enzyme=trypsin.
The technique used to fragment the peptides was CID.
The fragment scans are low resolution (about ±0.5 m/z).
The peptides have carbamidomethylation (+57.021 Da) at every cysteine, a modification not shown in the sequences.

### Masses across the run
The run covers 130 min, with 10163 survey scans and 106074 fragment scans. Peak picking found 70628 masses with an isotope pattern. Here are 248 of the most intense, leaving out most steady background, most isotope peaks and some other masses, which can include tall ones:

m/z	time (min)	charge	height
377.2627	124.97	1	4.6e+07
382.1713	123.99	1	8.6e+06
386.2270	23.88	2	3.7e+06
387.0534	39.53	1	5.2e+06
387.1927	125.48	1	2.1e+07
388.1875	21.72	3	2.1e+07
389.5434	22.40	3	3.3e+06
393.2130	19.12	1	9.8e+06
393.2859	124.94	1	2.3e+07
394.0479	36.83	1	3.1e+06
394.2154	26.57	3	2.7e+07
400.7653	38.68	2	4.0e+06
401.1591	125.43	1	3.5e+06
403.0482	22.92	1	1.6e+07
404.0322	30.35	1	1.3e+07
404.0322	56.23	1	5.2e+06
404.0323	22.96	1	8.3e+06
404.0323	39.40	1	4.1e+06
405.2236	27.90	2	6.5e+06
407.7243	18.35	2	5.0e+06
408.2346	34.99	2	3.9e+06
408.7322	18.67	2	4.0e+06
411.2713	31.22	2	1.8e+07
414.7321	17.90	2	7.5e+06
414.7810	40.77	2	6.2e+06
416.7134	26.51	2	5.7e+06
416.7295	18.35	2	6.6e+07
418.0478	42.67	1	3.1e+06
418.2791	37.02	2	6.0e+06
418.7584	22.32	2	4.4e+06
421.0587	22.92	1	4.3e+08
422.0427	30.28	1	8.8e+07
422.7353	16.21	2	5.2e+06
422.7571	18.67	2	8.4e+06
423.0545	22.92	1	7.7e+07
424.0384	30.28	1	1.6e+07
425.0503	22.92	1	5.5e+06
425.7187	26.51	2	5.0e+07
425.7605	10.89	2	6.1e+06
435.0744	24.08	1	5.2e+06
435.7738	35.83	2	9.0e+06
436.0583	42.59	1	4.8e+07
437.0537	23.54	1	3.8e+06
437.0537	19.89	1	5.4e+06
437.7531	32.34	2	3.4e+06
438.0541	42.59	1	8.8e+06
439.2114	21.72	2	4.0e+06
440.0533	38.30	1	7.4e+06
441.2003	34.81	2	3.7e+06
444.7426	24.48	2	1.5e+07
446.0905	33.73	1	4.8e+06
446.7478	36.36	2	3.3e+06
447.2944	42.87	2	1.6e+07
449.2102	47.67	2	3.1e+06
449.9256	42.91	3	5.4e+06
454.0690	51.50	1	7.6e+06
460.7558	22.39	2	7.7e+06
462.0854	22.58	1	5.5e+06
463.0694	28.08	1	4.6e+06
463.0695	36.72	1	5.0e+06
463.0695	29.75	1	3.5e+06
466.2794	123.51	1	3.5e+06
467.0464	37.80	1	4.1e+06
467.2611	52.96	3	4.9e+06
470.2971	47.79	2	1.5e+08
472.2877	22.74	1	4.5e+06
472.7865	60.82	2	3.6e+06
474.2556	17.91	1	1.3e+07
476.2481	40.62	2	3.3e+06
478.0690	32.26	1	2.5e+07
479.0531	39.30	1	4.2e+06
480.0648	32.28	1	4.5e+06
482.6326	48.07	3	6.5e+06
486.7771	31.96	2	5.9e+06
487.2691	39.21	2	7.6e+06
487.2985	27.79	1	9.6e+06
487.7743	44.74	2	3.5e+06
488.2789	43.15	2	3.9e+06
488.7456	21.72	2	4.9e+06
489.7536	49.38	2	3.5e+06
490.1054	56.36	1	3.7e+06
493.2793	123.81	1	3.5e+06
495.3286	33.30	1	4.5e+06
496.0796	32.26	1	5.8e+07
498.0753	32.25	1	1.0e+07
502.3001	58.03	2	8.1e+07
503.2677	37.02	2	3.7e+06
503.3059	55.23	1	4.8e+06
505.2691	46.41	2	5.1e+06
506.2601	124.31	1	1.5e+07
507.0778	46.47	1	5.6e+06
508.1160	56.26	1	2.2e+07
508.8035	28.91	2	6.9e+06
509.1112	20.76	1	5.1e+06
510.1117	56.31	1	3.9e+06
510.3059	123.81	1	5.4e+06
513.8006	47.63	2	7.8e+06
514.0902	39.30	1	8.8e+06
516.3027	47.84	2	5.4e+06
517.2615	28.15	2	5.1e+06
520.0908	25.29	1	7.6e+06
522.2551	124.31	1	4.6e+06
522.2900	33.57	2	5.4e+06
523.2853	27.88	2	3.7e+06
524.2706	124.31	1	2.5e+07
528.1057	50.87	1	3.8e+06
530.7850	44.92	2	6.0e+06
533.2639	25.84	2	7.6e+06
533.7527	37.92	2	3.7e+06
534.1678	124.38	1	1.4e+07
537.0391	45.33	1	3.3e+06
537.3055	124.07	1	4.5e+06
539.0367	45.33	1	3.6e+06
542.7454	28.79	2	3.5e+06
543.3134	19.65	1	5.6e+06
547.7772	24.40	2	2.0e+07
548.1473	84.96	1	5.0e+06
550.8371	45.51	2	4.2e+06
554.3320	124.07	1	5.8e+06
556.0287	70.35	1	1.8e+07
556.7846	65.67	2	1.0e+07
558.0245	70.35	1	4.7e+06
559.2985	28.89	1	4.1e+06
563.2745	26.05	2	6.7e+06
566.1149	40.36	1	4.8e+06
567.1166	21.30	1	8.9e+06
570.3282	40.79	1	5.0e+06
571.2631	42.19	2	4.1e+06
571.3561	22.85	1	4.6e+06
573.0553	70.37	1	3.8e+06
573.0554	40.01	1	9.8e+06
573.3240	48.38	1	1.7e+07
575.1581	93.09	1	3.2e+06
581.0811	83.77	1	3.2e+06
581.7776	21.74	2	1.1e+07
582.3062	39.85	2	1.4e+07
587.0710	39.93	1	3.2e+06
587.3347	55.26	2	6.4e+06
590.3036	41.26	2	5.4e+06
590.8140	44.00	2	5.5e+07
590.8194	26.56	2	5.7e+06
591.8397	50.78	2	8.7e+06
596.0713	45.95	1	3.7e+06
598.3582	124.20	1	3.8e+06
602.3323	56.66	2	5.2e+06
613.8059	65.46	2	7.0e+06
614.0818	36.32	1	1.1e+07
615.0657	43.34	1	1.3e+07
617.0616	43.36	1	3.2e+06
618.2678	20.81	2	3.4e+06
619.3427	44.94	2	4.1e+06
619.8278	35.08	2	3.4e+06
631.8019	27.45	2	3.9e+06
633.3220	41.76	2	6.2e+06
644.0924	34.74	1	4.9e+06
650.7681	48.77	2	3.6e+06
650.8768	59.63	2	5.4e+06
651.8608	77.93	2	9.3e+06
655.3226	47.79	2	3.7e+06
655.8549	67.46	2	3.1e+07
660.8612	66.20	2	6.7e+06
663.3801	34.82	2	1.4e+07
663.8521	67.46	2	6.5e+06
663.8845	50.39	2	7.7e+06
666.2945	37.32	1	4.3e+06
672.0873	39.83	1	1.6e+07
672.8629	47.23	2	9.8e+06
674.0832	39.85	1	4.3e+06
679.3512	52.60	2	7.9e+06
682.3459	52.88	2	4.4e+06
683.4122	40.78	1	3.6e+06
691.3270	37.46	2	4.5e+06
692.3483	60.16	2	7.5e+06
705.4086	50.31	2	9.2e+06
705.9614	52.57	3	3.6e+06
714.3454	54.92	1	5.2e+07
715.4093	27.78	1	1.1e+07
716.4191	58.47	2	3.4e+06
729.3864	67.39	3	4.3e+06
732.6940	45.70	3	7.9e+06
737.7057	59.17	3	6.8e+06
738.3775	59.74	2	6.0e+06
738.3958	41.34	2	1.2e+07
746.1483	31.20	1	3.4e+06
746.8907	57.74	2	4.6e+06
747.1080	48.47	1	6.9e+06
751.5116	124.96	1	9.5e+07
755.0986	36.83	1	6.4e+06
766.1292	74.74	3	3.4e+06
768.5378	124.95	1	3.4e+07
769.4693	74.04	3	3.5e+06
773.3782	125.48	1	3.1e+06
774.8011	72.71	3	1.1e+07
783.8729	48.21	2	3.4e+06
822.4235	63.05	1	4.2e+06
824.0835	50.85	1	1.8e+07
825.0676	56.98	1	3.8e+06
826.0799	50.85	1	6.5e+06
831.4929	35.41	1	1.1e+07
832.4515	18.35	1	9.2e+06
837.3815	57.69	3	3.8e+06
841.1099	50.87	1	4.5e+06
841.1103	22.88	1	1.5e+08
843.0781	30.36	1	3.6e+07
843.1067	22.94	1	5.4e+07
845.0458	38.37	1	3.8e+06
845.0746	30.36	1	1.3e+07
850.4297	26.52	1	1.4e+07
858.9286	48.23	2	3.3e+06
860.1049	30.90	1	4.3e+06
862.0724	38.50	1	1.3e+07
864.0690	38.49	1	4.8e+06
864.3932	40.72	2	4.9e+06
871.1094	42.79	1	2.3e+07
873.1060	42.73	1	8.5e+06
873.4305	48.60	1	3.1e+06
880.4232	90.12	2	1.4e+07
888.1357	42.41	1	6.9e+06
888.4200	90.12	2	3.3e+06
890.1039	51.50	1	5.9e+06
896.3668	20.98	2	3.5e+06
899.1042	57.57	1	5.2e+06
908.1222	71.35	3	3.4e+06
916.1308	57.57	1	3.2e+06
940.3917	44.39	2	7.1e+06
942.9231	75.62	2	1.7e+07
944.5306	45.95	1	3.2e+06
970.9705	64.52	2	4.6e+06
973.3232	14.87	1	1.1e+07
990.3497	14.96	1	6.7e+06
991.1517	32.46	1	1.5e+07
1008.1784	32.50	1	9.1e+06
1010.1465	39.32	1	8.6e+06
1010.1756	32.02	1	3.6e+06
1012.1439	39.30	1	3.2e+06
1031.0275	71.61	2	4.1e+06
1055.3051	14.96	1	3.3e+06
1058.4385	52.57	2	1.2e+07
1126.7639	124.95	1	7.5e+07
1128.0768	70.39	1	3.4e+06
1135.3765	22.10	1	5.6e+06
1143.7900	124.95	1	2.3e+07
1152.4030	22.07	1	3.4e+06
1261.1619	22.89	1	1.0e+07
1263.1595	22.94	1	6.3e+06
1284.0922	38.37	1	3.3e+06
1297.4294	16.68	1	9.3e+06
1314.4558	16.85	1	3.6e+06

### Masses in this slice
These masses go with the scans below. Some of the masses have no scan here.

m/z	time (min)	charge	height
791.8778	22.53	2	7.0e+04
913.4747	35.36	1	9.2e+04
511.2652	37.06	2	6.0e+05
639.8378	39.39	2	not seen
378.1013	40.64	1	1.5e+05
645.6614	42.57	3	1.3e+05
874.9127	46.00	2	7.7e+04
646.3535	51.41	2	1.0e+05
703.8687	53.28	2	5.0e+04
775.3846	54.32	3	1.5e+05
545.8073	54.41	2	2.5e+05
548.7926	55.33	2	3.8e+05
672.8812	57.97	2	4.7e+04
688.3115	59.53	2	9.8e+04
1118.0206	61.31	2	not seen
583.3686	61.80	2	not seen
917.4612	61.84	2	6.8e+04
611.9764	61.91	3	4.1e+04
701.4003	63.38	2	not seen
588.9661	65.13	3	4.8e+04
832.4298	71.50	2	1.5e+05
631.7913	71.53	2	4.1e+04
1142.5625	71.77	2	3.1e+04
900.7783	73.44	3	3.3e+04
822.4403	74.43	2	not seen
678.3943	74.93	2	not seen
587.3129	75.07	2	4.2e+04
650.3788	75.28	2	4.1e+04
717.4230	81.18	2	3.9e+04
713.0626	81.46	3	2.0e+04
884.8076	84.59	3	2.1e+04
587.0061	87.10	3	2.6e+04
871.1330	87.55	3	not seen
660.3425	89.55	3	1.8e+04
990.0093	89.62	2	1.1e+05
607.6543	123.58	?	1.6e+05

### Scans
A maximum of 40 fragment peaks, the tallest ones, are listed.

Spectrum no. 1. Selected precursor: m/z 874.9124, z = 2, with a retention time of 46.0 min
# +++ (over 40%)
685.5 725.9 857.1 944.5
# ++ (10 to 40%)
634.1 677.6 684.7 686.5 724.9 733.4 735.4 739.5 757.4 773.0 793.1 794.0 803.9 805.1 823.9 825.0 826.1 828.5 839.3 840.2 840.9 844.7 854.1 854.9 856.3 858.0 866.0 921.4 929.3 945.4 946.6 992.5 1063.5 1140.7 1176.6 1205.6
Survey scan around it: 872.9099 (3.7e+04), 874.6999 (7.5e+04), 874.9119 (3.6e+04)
Leading candidate: VEDTVAAAATSVDDAEGK, fairly high
Peak identities: 634.1 = y6, 733.4 = y7 +V, 921.4 = y9 +TS, 992.5 = y10 +A, 1063.5 = y11 +A, 1205.6 = y13 +AA, 757.4 = b8, 828.5 = b9 +A, 929.3 = b10 +T, 739.5 = b8-H2O, 866.0 = parent-H2O++

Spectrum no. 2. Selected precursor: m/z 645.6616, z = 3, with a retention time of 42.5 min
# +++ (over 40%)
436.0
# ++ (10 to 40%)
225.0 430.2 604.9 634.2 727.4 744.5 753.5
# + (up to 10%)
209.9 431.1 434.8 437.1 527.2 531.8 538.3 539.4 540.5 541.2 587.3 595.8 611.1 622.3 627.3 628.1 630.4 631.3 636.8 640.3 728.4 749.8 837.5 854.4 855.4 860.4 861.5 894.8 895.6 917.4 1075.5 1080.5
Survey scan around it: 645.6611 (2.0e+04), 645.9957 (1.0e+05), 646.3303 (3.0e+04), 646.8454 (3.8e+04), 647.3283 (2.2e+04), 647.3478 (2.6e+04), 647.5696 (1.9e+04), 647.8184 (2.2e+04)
Leading candidate: KELDTSSVGYQSPLPADK, high
Peak identities: 430.2 = y4, 640.3 = y6 +PL, 727.4 = y7 +S, 855.4 = y8 +Q, 1075.5 = y10 +GY, 538.3 = y10++, 587.3 = b5, 860.4 = b8 +SSV, 917.4 = b9 +G, 1080.5 = b10 +Y, 604.9 = b11++ +Q, 753.5 = b14++ +SPL, 531.8 = b10-H2O++, 595.8 = b11-H2O++, 744.5 = b14-H2O++, 431.1 = y4 iso1, 728.4 = y7 iso1, 861.5 = b8 iso1

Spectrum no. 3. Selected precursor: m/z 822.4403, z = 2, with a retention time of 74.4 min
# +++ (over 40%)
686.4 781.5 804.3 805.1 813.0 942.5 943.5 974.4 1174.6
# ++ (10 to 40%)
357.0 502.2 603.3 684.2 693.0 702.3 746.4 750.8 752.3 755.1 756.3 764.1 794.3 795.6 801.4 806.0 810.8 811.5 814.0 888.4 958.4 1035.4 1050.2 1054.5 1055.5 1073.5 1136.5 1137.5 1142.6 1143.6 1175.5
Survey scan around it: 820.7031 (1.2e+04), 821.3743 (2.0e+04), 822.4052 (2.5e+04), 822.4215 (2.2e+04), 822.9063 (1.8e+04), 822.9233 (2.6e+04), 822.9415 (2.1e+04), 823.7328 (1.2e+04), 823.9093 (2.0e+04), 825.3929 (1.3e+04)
Leading candidate: IDQITVEELDILDK, fairly high
Peak identities: 603.3 = y5, 974.4 = y8 +EEL, 1073.5 = y9 +V, 1174.6 = y10 +T, 357.0 = b3 +IDQ, 1055.5 = y9-H2O, 813.0 = parent-H2O++, 1175.5 = y10 iso1

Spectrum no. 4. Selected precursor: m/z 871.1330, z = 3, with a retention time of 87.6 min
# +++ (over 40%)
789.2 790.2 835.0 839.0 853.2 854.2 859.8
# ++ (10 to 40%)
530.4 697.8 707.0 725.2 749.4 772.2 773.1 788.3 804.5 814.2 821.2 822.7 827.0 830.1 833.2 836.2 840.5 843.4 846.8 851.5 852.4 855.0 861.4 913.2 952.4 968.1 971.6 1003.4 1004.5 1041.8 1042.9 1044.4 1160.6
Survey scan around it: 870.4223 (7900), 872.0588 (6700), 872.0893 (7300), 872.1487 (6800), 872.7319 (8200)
Leading candidate: VAVVGGGPAGASAAEALASAGAQAFLLER, low
Peak identities: 530.4 = y4, 952.4 = y20++, 725.2 = b18++, 804.5 = b20++ +SA, 833.2 = b21++ +G, 968.1 = b24++ +AQA, 1041.8 = b25++ +F

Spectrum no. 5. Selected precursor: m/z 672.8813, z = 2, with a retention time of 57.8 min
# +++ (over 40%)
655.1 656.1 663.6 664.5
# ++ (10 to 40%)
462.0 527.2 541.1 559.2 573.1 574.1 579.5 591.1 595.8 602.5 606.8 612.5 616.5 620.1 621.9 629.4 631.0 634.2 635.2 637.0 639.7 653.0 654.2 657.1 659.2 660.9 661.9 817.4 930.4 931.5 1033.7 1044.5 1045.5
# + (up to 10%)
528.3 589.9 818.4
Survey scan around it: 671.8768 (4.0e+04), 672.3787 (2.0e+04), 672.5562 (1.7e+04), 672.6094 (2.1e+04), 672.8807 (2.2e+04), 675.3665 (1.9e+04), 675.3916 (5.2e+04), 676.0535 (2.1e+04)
Leading candidate: VSLNLENNILSK via the M+1 peak, fairly high
Peak identities: 817.4 = y7, 930.4 = y8 +L, 1044.5 = y9 +N, 579.5 = y10++ +L, 527.2 = b5, 663.6 = parent-H2O++, 528.3 = b5 iso1, 818.4 = y7 iso1

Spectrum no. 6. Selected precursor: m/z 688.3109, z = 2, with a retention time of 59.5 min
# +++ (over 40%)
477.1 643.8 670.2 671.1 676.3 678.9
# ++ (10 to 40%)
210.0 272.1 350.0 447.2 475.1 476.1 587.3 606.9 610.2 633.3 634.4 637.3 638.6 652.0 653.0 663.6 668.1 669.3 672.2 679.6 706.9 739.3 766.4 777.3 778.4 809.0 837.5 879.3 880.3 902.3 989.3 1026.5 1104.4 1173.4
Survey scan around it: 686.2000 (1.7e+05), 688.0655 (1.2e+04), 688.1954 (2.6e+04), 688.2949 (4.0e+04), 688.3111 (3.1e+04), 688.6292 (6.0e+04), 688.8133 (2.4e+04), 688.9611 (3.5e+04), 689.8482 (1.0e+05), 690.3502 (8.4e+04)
Leading candidate: DYAFIEYSDPR, high
Peak identities: 272.1 = y2 +PR, 637.3 = y5 +YSD, 766.4 = y6 +E, 879.3 = y7 +I, 1026.5 = y8 +F, 610.2 = b5, 739.3 = b6 +E, 902.3 = b7 +Y, 989.3 = b8 +S, 1104.4 = b9 +D, 678.9 = parent-H2O++, 880.3 = y7 iso1

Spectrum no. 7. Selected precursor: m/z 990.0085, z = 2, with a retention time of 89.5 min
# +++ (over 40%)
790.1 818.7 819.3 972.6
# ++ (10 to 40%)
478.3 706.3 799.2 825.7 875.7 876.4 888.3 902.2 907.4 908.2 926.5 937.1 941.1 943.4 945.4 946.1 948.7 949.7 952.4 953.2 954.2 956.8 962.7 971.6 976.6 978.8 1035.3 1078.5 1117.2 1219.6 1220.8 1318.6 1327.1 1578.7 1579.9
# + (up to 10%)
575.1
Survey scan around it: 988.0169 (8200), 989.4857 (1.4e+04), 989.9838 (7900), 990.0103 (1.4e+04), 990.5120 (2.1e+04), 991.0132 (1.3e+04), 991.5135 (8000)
Leading candidate: DLTAPYVDDGLIEVVGFR, fairly high
Peak identities: 478.3 = y4, 706.3 = y6 +EV, 819.3 = y7 +I, 1219.6 = y11, 1318.6 = y12 +V, 1578.7 = y14 +PY, 790.1 = y14++, 825.7 = y15++ +A, 875.7 = y16++ or b8, 1579.9 = y14 iso1

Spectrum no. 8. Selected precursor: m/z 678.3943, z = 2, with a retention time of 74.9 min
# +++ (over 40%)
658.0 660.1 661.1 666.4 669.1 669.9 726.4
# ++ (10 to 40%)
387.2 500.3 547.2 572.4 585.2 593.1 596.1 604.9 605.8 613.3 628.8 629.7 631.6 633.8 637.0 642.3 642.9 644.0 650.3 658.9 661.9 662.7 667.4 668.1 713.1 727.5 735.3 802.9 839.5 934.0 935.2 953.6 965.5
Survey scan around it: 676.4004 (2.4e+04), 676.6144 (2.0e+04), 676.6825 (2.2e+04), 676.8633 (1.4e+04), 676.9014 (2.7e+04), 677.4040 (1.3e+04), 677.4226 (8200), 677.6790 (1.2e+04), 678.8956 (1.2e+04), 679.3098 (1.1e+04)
Leading candidate: CNQNILLLLVR, high
Peak identities: 387.2 = y3 +LVR, 500.3 = y4 +L, 613.3 = y5 +L, 726.4 = y6 +L, 839.5 = y7 +I, 953.6 = y8 +N, 669.1 = parent-H2O++, 727.5 = y6 iso1

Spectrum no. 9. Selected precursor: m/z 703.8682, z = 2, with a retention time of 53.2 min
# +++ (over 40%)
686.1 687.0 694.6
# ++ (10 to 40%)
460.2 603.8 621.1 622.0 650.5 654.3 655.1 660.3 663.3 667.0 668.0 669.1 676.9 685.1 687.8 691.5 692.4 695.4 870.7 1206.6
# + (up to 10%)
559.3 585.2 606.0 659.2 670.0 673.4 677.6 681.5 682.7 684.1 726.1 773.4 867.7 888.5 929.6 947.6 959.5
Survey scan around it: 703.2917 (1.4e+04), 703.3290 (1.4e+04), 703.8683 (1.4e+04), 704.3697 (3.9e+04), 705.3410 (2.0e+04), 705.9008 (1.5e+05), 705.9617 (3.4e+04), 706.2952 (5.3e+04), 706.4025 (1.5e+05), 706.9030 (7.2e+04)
Leading candidate: TVSCADITVLATR, low; TVSCADLTVLATR, low
Mass alone cannot separate the I and L versions.
Peak identities, taking the likeliest candidate: 460.2 = y4, 559.3 = y5 +V, 660.3 = y6 +T, 773.4 = y7 +I, 888.5 = y8 +D, 959.5 = y9 +A, 1206.6 = y11 +SC, 603.8 = y11++, 947.6 = b9, 929.6 = b9-H2O, 694.6 = parent-H2O++

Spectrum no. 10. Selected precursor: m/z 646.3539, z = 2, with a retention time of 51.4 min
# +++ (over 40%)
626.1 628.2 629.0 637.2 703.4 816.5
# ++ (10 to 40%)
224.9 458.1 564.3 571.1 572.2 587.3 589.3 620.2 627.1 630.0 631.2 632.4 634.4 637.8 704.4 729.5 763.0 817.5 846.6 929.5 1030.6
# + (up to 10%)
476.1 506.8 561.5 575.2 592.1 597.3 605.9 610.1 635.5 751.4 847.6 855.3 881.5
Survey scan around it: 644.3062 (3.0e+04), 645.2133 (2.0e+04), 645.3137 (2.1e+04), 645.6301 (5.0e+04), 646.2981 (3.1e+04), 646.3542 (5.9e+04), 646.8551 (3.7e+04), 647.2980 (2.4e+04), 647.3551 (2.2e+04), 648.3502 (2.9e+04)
Leading candidate: FNTLIATDVAAR, fairly high
Peak identities: 632.4 = y6, 703.4 = y7 +A, 816.5 = y8 +I, 929.5 = y9 +L, 1030.6 = y10 +T, 476.1 = b4, 589.3 = b5 +I, 506.8 = y10-H2O++, 637.2 = parent-H2O++, 704.4 = y7 iso1, 817.5 = y8 iso1

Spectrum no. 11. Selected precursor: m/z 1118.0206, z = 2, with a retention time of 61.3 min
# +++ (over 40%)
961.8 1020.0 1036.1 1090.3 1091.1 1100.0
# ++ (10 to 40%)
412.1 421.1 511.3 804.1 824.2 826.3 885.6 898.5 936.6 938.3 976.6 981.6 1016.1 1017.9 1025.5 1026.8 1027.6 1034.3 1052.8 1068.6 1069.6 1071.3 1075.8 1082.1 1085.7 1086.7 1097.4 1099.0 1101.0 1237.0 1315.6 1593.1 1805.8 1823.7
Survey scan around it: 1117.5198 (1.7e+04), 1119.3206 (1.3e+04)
Leading candidate: GLSSVMTDQNMEDSDIVPAPK via the M+1 peak, low
Peak identities: 412.1 = y4, 511.3 = y5 +V, 826.3 = y8 +SDI, 1315.6 = y12, 936.6 = y17-H2O++, 1805.8 = b17-NH3

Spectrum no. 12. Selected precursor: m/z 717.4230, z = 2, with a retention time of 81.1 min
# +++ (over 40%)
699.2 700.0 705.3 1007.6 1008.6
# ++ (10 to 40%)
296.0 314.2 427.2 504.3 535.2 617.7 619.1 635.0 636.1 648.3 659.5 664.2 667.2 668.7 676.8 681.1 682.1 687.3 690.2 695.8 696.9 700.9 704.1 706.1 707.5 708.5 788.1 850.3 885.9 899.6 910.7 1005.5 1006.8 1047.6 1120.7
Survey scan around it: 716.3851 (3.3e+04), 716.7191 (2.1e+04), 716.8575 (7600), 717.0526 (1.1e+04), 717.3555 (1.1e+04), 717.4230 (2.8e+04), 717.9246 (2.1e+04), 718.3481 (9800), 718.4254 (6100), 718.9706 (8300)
Leading candidate: EAILPYVLFIQK, high
Peak identities: 535.2 = y4, 648.3 = y5 +L, 910.7 = y7 +YV, 1007.6 = y8 +P, 504.3 = y8++, 1120.7 = y9 +L, 617.7 = y10++ +I, 314.2 = b3 +EAI, 427.2 = b4 +L, 687.3 = b6 +PY, 899.6 = b8 +VL, 708.5 = parent-H2O++, 1008.6 = y8 iso1

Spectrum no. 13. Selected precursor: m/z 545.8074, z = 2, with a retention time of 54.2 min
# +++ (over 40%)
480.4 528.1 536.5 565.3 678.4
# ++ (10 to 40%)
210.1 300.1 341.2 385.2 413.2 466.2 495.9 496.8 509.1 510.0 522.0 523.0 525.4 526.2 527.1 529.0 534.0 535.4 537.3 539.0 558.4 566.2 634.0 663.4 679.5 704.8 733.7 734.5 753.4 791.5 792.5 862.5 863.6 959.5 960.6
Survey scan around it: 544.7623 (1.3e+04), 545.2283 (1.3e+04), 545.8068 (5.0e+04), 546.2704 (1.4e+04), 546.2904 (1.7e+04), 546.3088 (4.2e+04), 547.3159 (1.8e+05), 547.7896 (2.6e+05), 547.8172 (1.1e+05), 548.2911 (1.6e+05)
Leading candidate: MPALLVQYR, high
Peak identities: 466.2 = y3 +QYR, 565.3 = y4 +V, 678.4 = y5 +L, 791.5 = y6 +L, 862.5 = y7 +A, 959.5 = y8 +P, 480.4 = y8++, 300.1 = b3 +MPA, 413.2 = b4 +L, 526.2 = b5 +L, 753.4 = b7 +VQ, 385.2 = a4, 536.5 = parent-H2O++, 566.2 = y4 iso1, 679.5 = y5 iso1, 863.6 = y7 iso1, 960.6 = y8 iso1

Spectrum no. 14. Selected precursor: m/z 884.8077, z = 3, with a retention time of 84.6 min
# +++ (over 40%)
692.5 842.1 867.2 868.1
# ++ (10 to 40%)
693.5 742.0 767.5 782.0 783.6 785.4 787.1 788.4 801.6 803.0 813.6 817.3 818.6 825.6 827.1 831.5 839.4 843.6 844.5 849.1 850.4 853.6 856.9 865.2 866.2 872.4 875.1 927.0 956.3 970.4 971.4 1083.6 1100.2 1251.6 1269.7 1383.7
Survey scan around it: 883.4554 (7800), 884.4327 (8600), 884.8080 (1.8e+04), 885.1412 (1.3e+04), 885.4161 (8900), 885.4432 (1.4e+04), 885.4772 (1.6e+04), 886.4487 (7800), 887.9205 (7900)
Leading candidate: ANSITDVVAVEAVPLDQIDQSLVQK, fairly high
Peak identities: 817.3 = y7, 1383.7 = y12, 692.5 = y12++, 742.0 = y13++ +V, 842.1 = y15++ +EA, 927.0 = y17++ +AV, 970.4 = b10, 1269.7 = b13 +EAV, 1251.6 = b13-H2O, 1083.6 = y20++ or b21++

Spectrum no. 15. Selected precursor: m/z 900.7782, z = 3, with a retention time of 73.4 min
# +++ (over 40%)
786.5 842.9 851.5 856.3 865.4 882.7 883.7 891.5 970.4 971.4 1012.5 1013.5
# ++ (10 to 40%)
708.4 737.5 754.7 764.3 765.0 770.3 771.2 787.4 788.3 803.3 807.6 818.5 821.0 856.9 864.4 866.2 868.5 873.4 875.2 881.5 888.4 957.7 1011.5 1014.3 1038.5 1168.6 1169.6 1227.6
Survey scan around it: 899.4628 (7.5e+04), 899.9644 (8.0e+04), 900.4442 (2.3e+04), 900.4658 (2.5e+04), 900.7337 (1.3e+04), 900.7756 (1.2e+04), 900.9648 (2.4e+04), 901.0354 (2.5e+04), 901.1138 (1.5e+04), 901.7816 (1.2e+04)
Leading candidate: NMITGAAQMDGGILVVSAPDGPMPQTK via the M+1 peak, low
Peak identities: 873.4 = y8, 970.4 = y9 +P, 891.5 = y18++, 786.5 = b16++, 865.4 = b18++ +SA, 770.3 = b8-NH3, 821.0 = b17-H2O++, 1227.6 = y12 or y25++

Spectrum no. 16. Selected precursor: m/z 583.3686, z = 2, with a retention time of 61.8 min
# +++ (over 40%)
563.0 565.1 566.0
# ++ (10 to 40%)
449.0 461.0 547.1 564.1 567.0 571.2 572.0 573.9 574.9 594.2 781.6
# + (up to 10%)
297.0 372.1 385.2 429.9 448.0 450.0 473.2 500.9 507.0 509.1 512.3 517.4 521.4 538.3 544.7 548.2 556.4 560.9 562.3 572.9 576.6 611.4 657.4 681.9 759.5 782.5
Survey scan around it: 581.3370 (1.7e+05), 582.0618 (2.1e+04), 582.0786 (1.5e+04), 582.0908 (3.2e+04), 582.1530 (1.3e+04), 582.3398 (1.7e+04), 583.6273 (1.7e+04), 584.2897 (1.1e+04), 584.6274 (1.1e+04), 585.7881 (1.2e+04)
Leading candidate: LQEAILLIPR, low
Peak identities: 385.2 = y3 +IPR, 611.4 = y5 +LL, 781.6 = b7, 538.3 = b5-NH3, 782.5 = b7 iso1

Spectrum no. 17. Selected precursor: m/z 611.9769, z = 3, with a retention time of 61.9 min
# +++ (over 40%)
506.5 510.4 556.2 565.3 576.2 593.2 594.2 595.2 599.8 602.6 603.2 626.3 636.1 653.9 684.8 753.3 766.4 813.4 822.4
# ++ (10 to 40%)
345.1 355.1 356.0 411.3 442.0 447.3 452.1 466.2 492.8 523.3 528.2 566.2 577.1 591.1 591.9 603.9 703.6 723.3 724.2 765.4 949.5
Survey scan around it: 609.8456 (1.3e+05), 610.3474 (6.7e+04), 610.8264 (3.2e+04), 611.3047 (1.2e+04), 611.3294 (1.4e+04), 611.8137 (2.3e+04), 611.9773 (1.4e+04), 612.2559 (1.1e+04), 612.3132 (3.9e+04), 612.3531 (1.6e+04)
Leading candidate: EVEAVCNPIVSAVYQR, fairly high
Peak identities: 466.2 = y3 +YQR, 565.3 = y4 +V, 723.3 = y6 +SA, 822.4 = y7 +V, 653.9 = y11++, 703.6 = y12++ +V, 528.2 = b5, 556.2 = b10++, 599.8 = b11++ +S, 684.8 = b13++ +AV, 766.4 = b14++ +Y, 566.2 = y4 iso1

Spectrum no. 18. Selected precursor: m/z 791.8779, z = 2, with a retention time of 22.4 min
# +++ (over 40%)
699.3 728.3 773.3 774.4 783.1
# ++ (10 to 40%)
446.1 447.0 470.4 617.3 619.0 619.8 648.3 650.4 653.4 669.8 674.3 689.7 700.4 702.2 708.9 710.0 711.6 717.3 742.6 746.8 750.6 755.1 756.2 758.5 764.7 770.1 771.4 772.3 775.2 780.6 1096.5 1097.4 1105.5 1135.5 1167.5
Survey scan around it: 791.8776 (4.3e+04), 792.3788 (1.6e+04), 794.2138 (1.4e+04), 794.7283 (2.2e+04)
Leading candidate: VSTQASGHSGPYTYK, fairly high
Peak identities: 728.3 = y6, 1096.5 = y10, 1167.5 = y11 +A, 648.3 = y12++ +Q, 699.3 = y13++ +T, 742.6 = y14++ +S, 653.4 = y5-H2O, 470.4 = b5-NH3, 783.1 = parent-H2O++, 1097.4 = y10 iso1

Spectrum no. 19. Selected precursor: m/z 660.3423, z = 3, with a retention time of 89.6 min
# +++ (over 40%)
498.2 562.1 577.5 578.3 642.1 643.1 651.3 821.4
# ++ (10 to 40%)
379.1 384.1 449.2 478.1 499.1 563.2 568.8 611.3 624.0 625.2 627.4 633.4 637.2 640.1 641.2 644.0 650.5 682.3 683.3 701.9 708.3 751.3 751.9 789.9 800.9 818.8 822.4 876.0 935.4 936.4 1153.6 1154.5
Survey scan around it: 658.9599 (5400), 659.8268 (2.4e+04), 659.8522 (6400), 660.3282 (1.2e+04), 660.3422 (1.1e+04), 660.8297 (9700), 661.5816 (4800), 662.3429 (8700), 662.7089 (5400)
Leading candidate: DLTAPYVDDGLIEVVGFR, fairly high
Peak identities: 379.1 = y3 +GFR, 478.1 = y4 +V, 577.5 = y5 +V, 789.9 = y14++, 876.0 = y16++ +TA, 498.2 = b5, 637.2 = b12++, 701.9 = b13++ +E, 751.3 = b14++ +V, 800.9 = b15++ +V, 499.1 = b5 iso1

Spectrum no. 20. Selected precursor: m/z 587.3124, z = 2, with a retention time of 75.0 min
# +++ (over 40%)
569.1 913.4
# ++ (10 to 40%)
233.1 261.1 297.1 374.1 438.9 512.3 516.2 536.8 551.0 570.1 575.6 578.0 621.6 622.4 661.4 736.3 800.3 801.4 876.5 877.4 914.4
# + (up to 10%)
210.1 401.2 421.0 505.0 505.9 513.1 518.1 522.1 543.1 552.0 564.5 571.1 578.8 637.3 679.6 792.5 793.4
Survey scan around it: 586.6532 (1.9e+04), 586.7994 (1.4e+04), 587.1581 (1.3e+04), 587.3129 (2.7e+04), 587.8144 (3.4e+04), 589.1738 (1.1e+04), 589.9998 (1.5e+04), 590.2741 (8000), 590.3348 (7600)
Leading candidate: LFLYDFDLK, fairly high
Peak identities: 522.1 = y4, 637.3 = y5 +D, 800.3 = y6 +Y, 913.4 = y7 +L, 261.1 = b2 +LF, 374.1 = b3 +L, 233.1 = a2, 578.0 = parent-H2O++, 801.4 = y6 iso1

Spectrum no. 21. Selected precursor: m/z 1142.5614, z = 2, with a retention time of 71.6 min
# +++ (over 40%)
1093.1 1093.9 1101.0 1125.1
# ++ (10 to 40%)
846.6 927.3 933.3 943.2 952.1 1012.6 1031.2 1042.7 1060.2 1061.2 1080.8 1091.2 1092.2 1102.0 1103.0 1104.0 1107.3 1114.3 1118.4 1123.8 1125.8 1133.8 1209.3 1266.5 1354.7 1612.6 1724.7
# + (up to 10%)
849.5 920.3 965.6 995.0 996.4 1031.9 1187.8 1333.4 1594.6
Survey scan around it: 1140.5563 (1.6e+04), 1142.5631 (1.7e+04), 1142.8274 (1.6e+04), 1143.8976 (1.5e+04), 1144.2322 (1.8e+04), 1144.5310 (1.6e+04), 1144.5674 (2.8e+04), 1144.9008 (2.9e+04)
Leading candidate: SVSSAQIEESGFESSTVADILK, fairly high
Peak identities: 846.6 = y8, 933.3 = y9 +S, 1266.5 = y12 +GFE, 1724.7 = y16, 927.3 = y17++ +Q, 1594.6 = y15-NH3, 1133.8 = parent-H2O++

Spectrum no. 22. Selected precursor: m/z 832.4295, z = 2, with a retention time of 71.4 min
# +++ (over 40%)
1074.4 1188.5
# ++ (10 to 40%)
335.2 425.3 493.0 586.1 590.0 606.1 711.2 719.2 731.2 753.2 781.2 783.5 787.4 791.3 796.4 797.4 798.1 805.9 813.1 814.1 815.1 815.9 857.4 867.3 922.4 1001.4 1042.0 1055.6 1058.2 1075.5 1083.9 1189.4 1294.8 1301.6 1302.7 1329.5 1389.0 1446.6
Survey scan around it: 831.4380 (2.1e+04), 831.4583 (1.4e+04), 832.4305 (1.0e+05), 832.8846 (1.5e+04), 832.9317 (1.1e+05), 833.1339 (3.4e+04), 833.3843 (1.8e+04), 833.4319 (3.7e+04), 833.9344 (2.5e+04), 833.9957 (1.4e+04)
Leading candidate: AGFSINPEELASITSK, high
Peak identities: 335.2 = y3 +TSK, 606.1 = y6 +ASI, 719.2 = y7 +L, 1074.4 = y10 +PEE, 1188.5 = y11 +N, 1301.6 = y12 +I, 590.0 = b6, 1058.2 = b10, 1329.5 = b13 +ASI, 1075.5 = y10 iso1, 1189.4 = y11 iso1, 1302.7 = y12 iso1

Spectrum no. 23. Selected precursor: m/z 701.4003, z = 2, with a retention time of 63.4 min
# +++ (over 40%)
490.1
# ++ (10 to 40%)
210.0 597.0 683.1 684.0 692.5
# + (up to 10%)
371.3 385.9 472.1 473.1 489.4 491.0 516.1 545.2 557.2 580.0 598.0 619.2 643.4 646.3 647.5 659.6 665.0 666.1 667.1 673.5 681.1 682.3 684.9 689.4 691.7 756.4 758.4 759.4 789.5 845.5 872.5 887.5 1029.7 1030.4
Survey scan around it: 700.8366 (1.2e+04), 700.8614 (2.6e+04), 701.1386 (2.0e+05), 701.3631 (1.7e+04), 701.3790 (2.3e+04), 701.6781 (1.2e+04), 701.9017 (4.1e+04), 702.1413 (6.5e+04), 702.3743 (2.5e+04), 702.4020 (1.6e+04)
Leading candidate: IIDSTLLTQIER, fairly high
Peak identities: 545.2 = y4, 646.3 = y5 +T, 759.4 = y6 +L, 872.5 = y7 +L, 643.4 = b6, 756.4 = b7 +L, 692.5 = parent-H2O++, 647.5 = y5 iso1

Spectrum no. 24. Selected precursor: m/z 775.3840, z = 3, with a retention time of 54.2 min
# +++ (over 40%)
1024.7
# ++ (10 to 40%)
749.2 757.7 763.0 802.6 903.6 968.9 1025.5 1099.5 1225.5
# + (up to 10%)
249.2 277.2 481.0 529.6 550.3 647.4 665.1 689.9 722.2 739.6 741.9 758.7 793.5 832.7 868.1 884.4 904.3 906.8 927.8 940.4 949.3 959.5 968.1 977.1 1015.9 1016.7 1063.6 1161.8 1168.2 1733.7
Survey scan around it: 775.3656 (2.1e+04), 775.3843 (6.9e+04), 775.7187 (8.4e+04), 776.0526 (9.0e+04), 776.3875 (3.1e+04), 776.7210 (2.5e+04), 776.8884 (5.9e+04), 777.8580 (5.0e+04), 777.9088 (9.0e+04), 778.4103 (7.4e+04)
Leading candidate: YIIEAANHPTDPEADEILANK, fairly high
Peak identities: 802.6 = y7, 1099.5 = y10 +PEA, 550.3 = y10++, 832.7 = y15++, 868.1 = y16++ +A, 903.6 = y17++ +A, 968.1 = y18++ +E, 1024.7 = y19++ +I, 277.2 = b2 +YI, 1225.5 = b11, 940.4 = b17++, 249.2 = a2, 1015.9 = y19-H2O++ or y19-NH3++

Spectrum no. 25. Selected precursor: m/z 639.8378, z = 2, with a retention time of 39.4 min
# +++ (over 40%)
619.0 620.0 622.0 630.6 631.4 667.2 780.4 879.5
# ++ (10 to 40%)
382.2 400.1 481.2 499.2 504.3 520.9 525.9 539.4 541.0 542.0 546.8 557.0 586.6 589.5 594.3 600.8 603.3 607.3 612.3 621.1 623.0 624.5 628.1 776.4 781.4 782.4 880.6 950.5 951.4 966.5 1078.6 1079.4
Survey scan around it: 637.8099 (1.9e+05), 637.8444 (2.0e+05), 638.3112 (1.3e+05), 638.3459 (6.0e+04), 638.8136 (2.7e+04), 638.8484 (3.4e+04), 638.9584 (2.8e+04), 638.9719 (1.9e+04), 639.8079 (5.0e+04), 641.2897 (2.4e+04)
Leading candidate: SLGAAVIYNNEK, high
Peak identities: 504.3 = y4, 667.2 = y5 +Y, 780.4 = y6 +I, 879.5 = y7 +V, 950.5 = y8 +A, 1078.6 = y10 +GA, 400.1 = b5, 499.2 = b6 +V, 612.3 = b7 +I, 382.2 = b5-H2O, 481.2 = b6-H2O, 594.3 = b7-H2O, 630.6 = parent-H2O++, 781.4 = y6 iso1, 880.6 = y7 iso1, 951.4 = y8 iso1

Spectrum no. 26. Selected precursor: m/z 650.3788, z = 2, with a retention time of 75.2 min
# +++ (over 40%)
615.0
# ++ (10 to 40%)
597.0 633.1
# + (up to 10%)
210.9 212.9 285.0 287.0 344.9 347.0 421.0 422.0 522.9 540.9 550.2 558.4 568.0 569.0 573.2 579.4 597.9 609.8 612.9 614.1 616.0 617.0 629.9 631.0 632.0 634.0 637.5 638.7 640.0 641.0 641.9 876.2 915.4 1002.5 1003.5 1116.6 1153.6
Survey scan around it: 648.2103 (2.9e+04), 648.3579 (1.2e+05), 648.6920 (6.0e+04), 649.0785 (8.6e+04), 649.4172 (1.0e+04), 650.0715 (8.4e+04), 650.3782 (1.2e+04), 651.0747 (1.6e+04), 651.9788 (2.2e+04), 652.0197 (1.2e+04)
Leading candidate: LALSDNIAELLK, high
Peak identities: 1002.5 = y9, 558.4 = y10++ +L, 614.1 = b6, 1153.6 = b11, 597.0 = b6-NH3, 597.9 = b6-NH3 iso1, 1003.5 = y9 iso1

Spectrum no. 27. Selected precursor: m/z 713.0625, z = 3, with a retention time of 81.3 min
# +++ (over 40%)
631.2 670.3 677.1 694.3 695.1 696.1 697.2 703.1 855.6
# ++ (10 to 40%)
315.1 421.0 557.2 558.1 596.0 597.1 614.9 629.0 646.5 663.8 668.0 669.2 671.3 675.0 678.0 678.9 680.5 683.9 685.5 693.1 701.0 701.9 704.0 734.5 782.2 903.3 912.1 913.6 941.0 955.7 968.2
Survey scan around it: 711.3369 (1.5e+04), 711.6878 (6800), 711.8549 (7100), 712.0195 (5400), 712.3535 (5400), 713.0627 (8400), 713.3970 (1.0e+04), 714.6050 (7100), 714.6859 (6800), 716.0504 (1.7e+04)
Leading candidate: LNSAEKPGDLLESLLELPAK, low
Peak identities: 557.2 = y5, 670.3 = y6 +L, 955.7 = y18++, 734.5 = b14++, 855.6 = b16++ +LE, 315.1 = y3 or b3, 912.1 = y17++ or b17++, 671.3 = y6 iso1

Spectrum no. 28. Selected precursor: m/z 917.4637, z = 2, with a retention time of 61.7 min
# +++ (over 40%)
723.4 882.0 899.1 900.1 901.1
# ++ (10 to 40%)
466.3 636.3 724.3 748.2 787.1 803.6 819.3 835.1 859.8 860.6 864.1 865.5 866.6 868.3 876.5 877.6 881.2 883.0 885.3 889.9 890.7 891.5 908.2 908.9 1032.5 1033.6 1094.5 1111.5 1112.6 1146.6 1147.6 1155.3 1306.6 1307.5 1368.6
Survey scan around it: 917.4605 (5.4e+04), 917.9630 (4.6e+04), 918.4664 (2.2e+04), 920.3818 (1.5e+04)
Leading candidate: EVEAVCNPIVSAVYQR, high
Peak identities: 466.3 = y3 +YQR, 636.3 = y5 +AV, 723.4 = y6 +S, 1032.5 = y9 +PIV, 1146.6 = y10 +N, 1306.6 = y11 +C, 803.6 = y14++ +EAV, 1111.5 = b10, 1368.6 = b13 +SAV, 1094.5 = b10-NH3, 724.3 = y6 iso1, 1033.6 = y9 iso1, 1112.6 = b10 iso1, 1147.6 = y10 iso1, 1307.5 = y11 iso1

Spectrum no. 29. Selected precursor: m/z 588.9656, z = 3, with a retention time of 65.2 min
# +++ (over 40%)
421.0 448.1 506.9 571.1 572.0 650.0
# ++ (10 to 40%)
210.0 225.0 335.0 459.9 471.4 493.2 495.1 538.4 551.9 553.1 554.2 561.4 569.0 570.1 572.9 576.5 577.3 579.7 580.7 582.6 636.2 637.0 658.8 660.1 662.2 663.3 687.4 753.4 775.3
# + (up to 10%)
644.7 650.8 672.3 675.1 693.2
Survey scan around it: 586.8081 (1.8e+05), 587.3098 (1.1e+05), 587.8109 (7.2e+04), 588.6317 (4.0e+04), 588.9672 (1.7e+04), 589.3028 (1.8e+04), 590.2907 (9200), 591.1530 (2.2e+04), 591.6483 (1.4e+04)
Leading candidate: SYELPDGQVITIGSER via the M+1 peak, fairly high
Peak identities: 448.1 = y4, 561.4 = y5 +I, 662.2 = y6 +T, 775.3 = y7 +I, 636.2 = y12++, 693.2 = y13++ +L, 493.2 = b4, 495.1 = b9++, 551.9 = b10++ +I, 658.8 = b12++ +TI, 687.4 = b13++ +G, 650.0 = b12-H2O++

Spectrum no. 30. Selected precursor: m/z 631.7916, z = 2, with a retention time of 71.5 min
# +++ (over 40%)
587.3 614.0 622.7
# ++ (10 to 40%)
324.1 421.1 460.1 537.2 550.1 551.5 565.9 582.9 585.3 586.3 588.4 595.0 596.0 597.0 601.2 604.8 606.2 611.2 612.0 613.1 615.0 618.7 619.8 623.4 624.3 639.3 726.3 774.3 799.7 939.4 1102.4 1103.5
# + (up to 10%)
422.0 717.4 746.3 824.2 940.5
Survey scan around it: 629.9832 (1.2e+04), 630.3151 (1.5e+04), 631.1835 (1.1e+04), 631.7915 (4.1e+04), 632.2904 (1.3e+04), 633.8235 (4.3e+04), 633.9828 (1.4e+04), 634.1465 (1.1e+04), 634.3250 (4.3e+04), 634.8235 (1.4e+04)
Leading candidate: IEMYSPAFYAA, fairly high
Peak identities: 324.1 = y3 +YAA, 639.3 = y6 +PAF, 726.3 = y7 +S, 537.2 = b4, 939.4 = b8, 1102.4 = b9 +Y, 606.2 = b5-H2O, 774.3 = b7-H2O, 622.7 = parent-H2O++, 940.5 = b8 iso1, 1103.5 = b9 iso1

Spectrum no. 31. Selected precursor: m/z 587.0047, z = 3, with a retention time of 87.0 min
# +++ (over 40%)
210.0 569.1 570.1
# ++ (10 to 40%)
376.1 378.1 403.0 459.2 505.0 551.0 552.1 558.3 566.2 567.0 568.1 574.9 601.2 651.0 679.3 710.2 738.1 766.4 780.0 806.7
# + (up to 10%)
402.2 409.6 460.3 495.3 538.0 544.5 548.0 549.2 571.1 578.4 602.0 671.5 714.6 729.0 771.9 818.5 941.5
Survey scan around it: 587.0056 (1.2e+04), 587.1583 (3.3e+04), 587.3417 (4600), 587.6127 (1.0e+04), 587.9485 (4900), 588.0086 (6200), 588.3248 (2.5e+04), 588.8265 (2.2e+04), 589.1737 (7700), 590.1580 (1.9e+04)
Leading candidate: VQIPTSSLDFLVGALAK, high
Peak identities: 402.2 = y4, 459.2 = y5 +G, 558.3 = y6 +V, 671.5 = y7 +L, 818.5 = y8 +F, 409.6 = y8++, 710.2 = y14++, 766.4 = y15++ +I, 941.5 = b9, 601.2 = b11++ +FL, 651.0 = b12++ +V, 679.3 = b13++ +G, 771.9 = b15++ +AL, 806.7 = b16++ +A, 210.0 = b2-H2O, 460.3 = y5 iso1

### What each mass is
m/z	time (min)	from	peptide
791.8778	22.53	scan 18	VSTQASGHSGPYTYK
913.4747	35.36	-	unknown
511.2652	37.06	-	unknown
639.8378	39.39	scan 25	SLGAAVIYNNEK
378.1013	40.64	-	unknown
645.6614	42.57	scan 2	KELDTSSVGYQSPLPADK
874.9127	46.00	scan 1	VEDTVAAAATSVDDAEGK
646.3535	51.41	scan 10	FNTLIATDVAAR
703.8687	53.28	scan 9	TVSCADITVLATR (I or L uncertain)
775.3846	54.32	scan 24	YIIEAANHPTDPEADEILANK
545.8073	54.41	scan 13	MPALLVQYR
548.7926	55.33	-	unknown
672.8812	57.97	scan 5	VSLNLENNILSK via the M+1 peak
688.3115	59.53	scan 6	DYAFIEYSDPR
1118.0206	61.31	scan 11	GLSSVMTDQNMEDSDIVPAPK via the M+1 peak (uncertain)
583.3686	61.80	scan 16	LQEAILLIPR (uncertain)
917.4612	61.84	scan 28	EVEAVCNPIVSAVYQR
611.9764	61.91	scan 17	EVEAVCNPIVSAVYQR
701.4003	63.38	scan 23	IIDSTLLTQIER
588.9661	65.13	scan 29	SYELPDGQVITIGSER via the M+1 peak
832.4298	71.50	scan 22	AGFSINPEELASITSK
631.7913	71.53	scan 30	IEMYSPAFYAA
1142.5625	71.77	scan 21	SVSSAQIEESGFESSTVADILK
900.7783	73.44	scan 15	NMITGAAQMDGGILVVSAPDGPMPQTK via the M+1 peak (uncertain)
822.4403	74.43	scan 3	IDQITVEELDILDK
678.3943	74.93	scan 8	CNQNILLLLVR
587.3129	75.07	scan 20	LFLYDFDLK
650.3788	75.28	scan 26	LALSDNIAELLK
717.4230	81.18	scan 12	EAILPYVLFIQK
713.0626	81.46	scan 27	LNSAEKPGDLLESLLELPAK (uncertain)
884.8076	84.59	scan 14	ANSITDVVAVEAVPLDQIDQSLVQK
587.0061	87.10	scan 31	VQIPTSSLDFLVGALAK
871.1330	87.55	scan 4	VAVVGGGPAGASAAEALASAGAQAFLLER (uncertain)
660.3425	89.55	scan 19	DLTAPYVDDGLIEVVGFR
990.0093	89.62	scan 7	DLTAPYVDDGLIEVVGFR
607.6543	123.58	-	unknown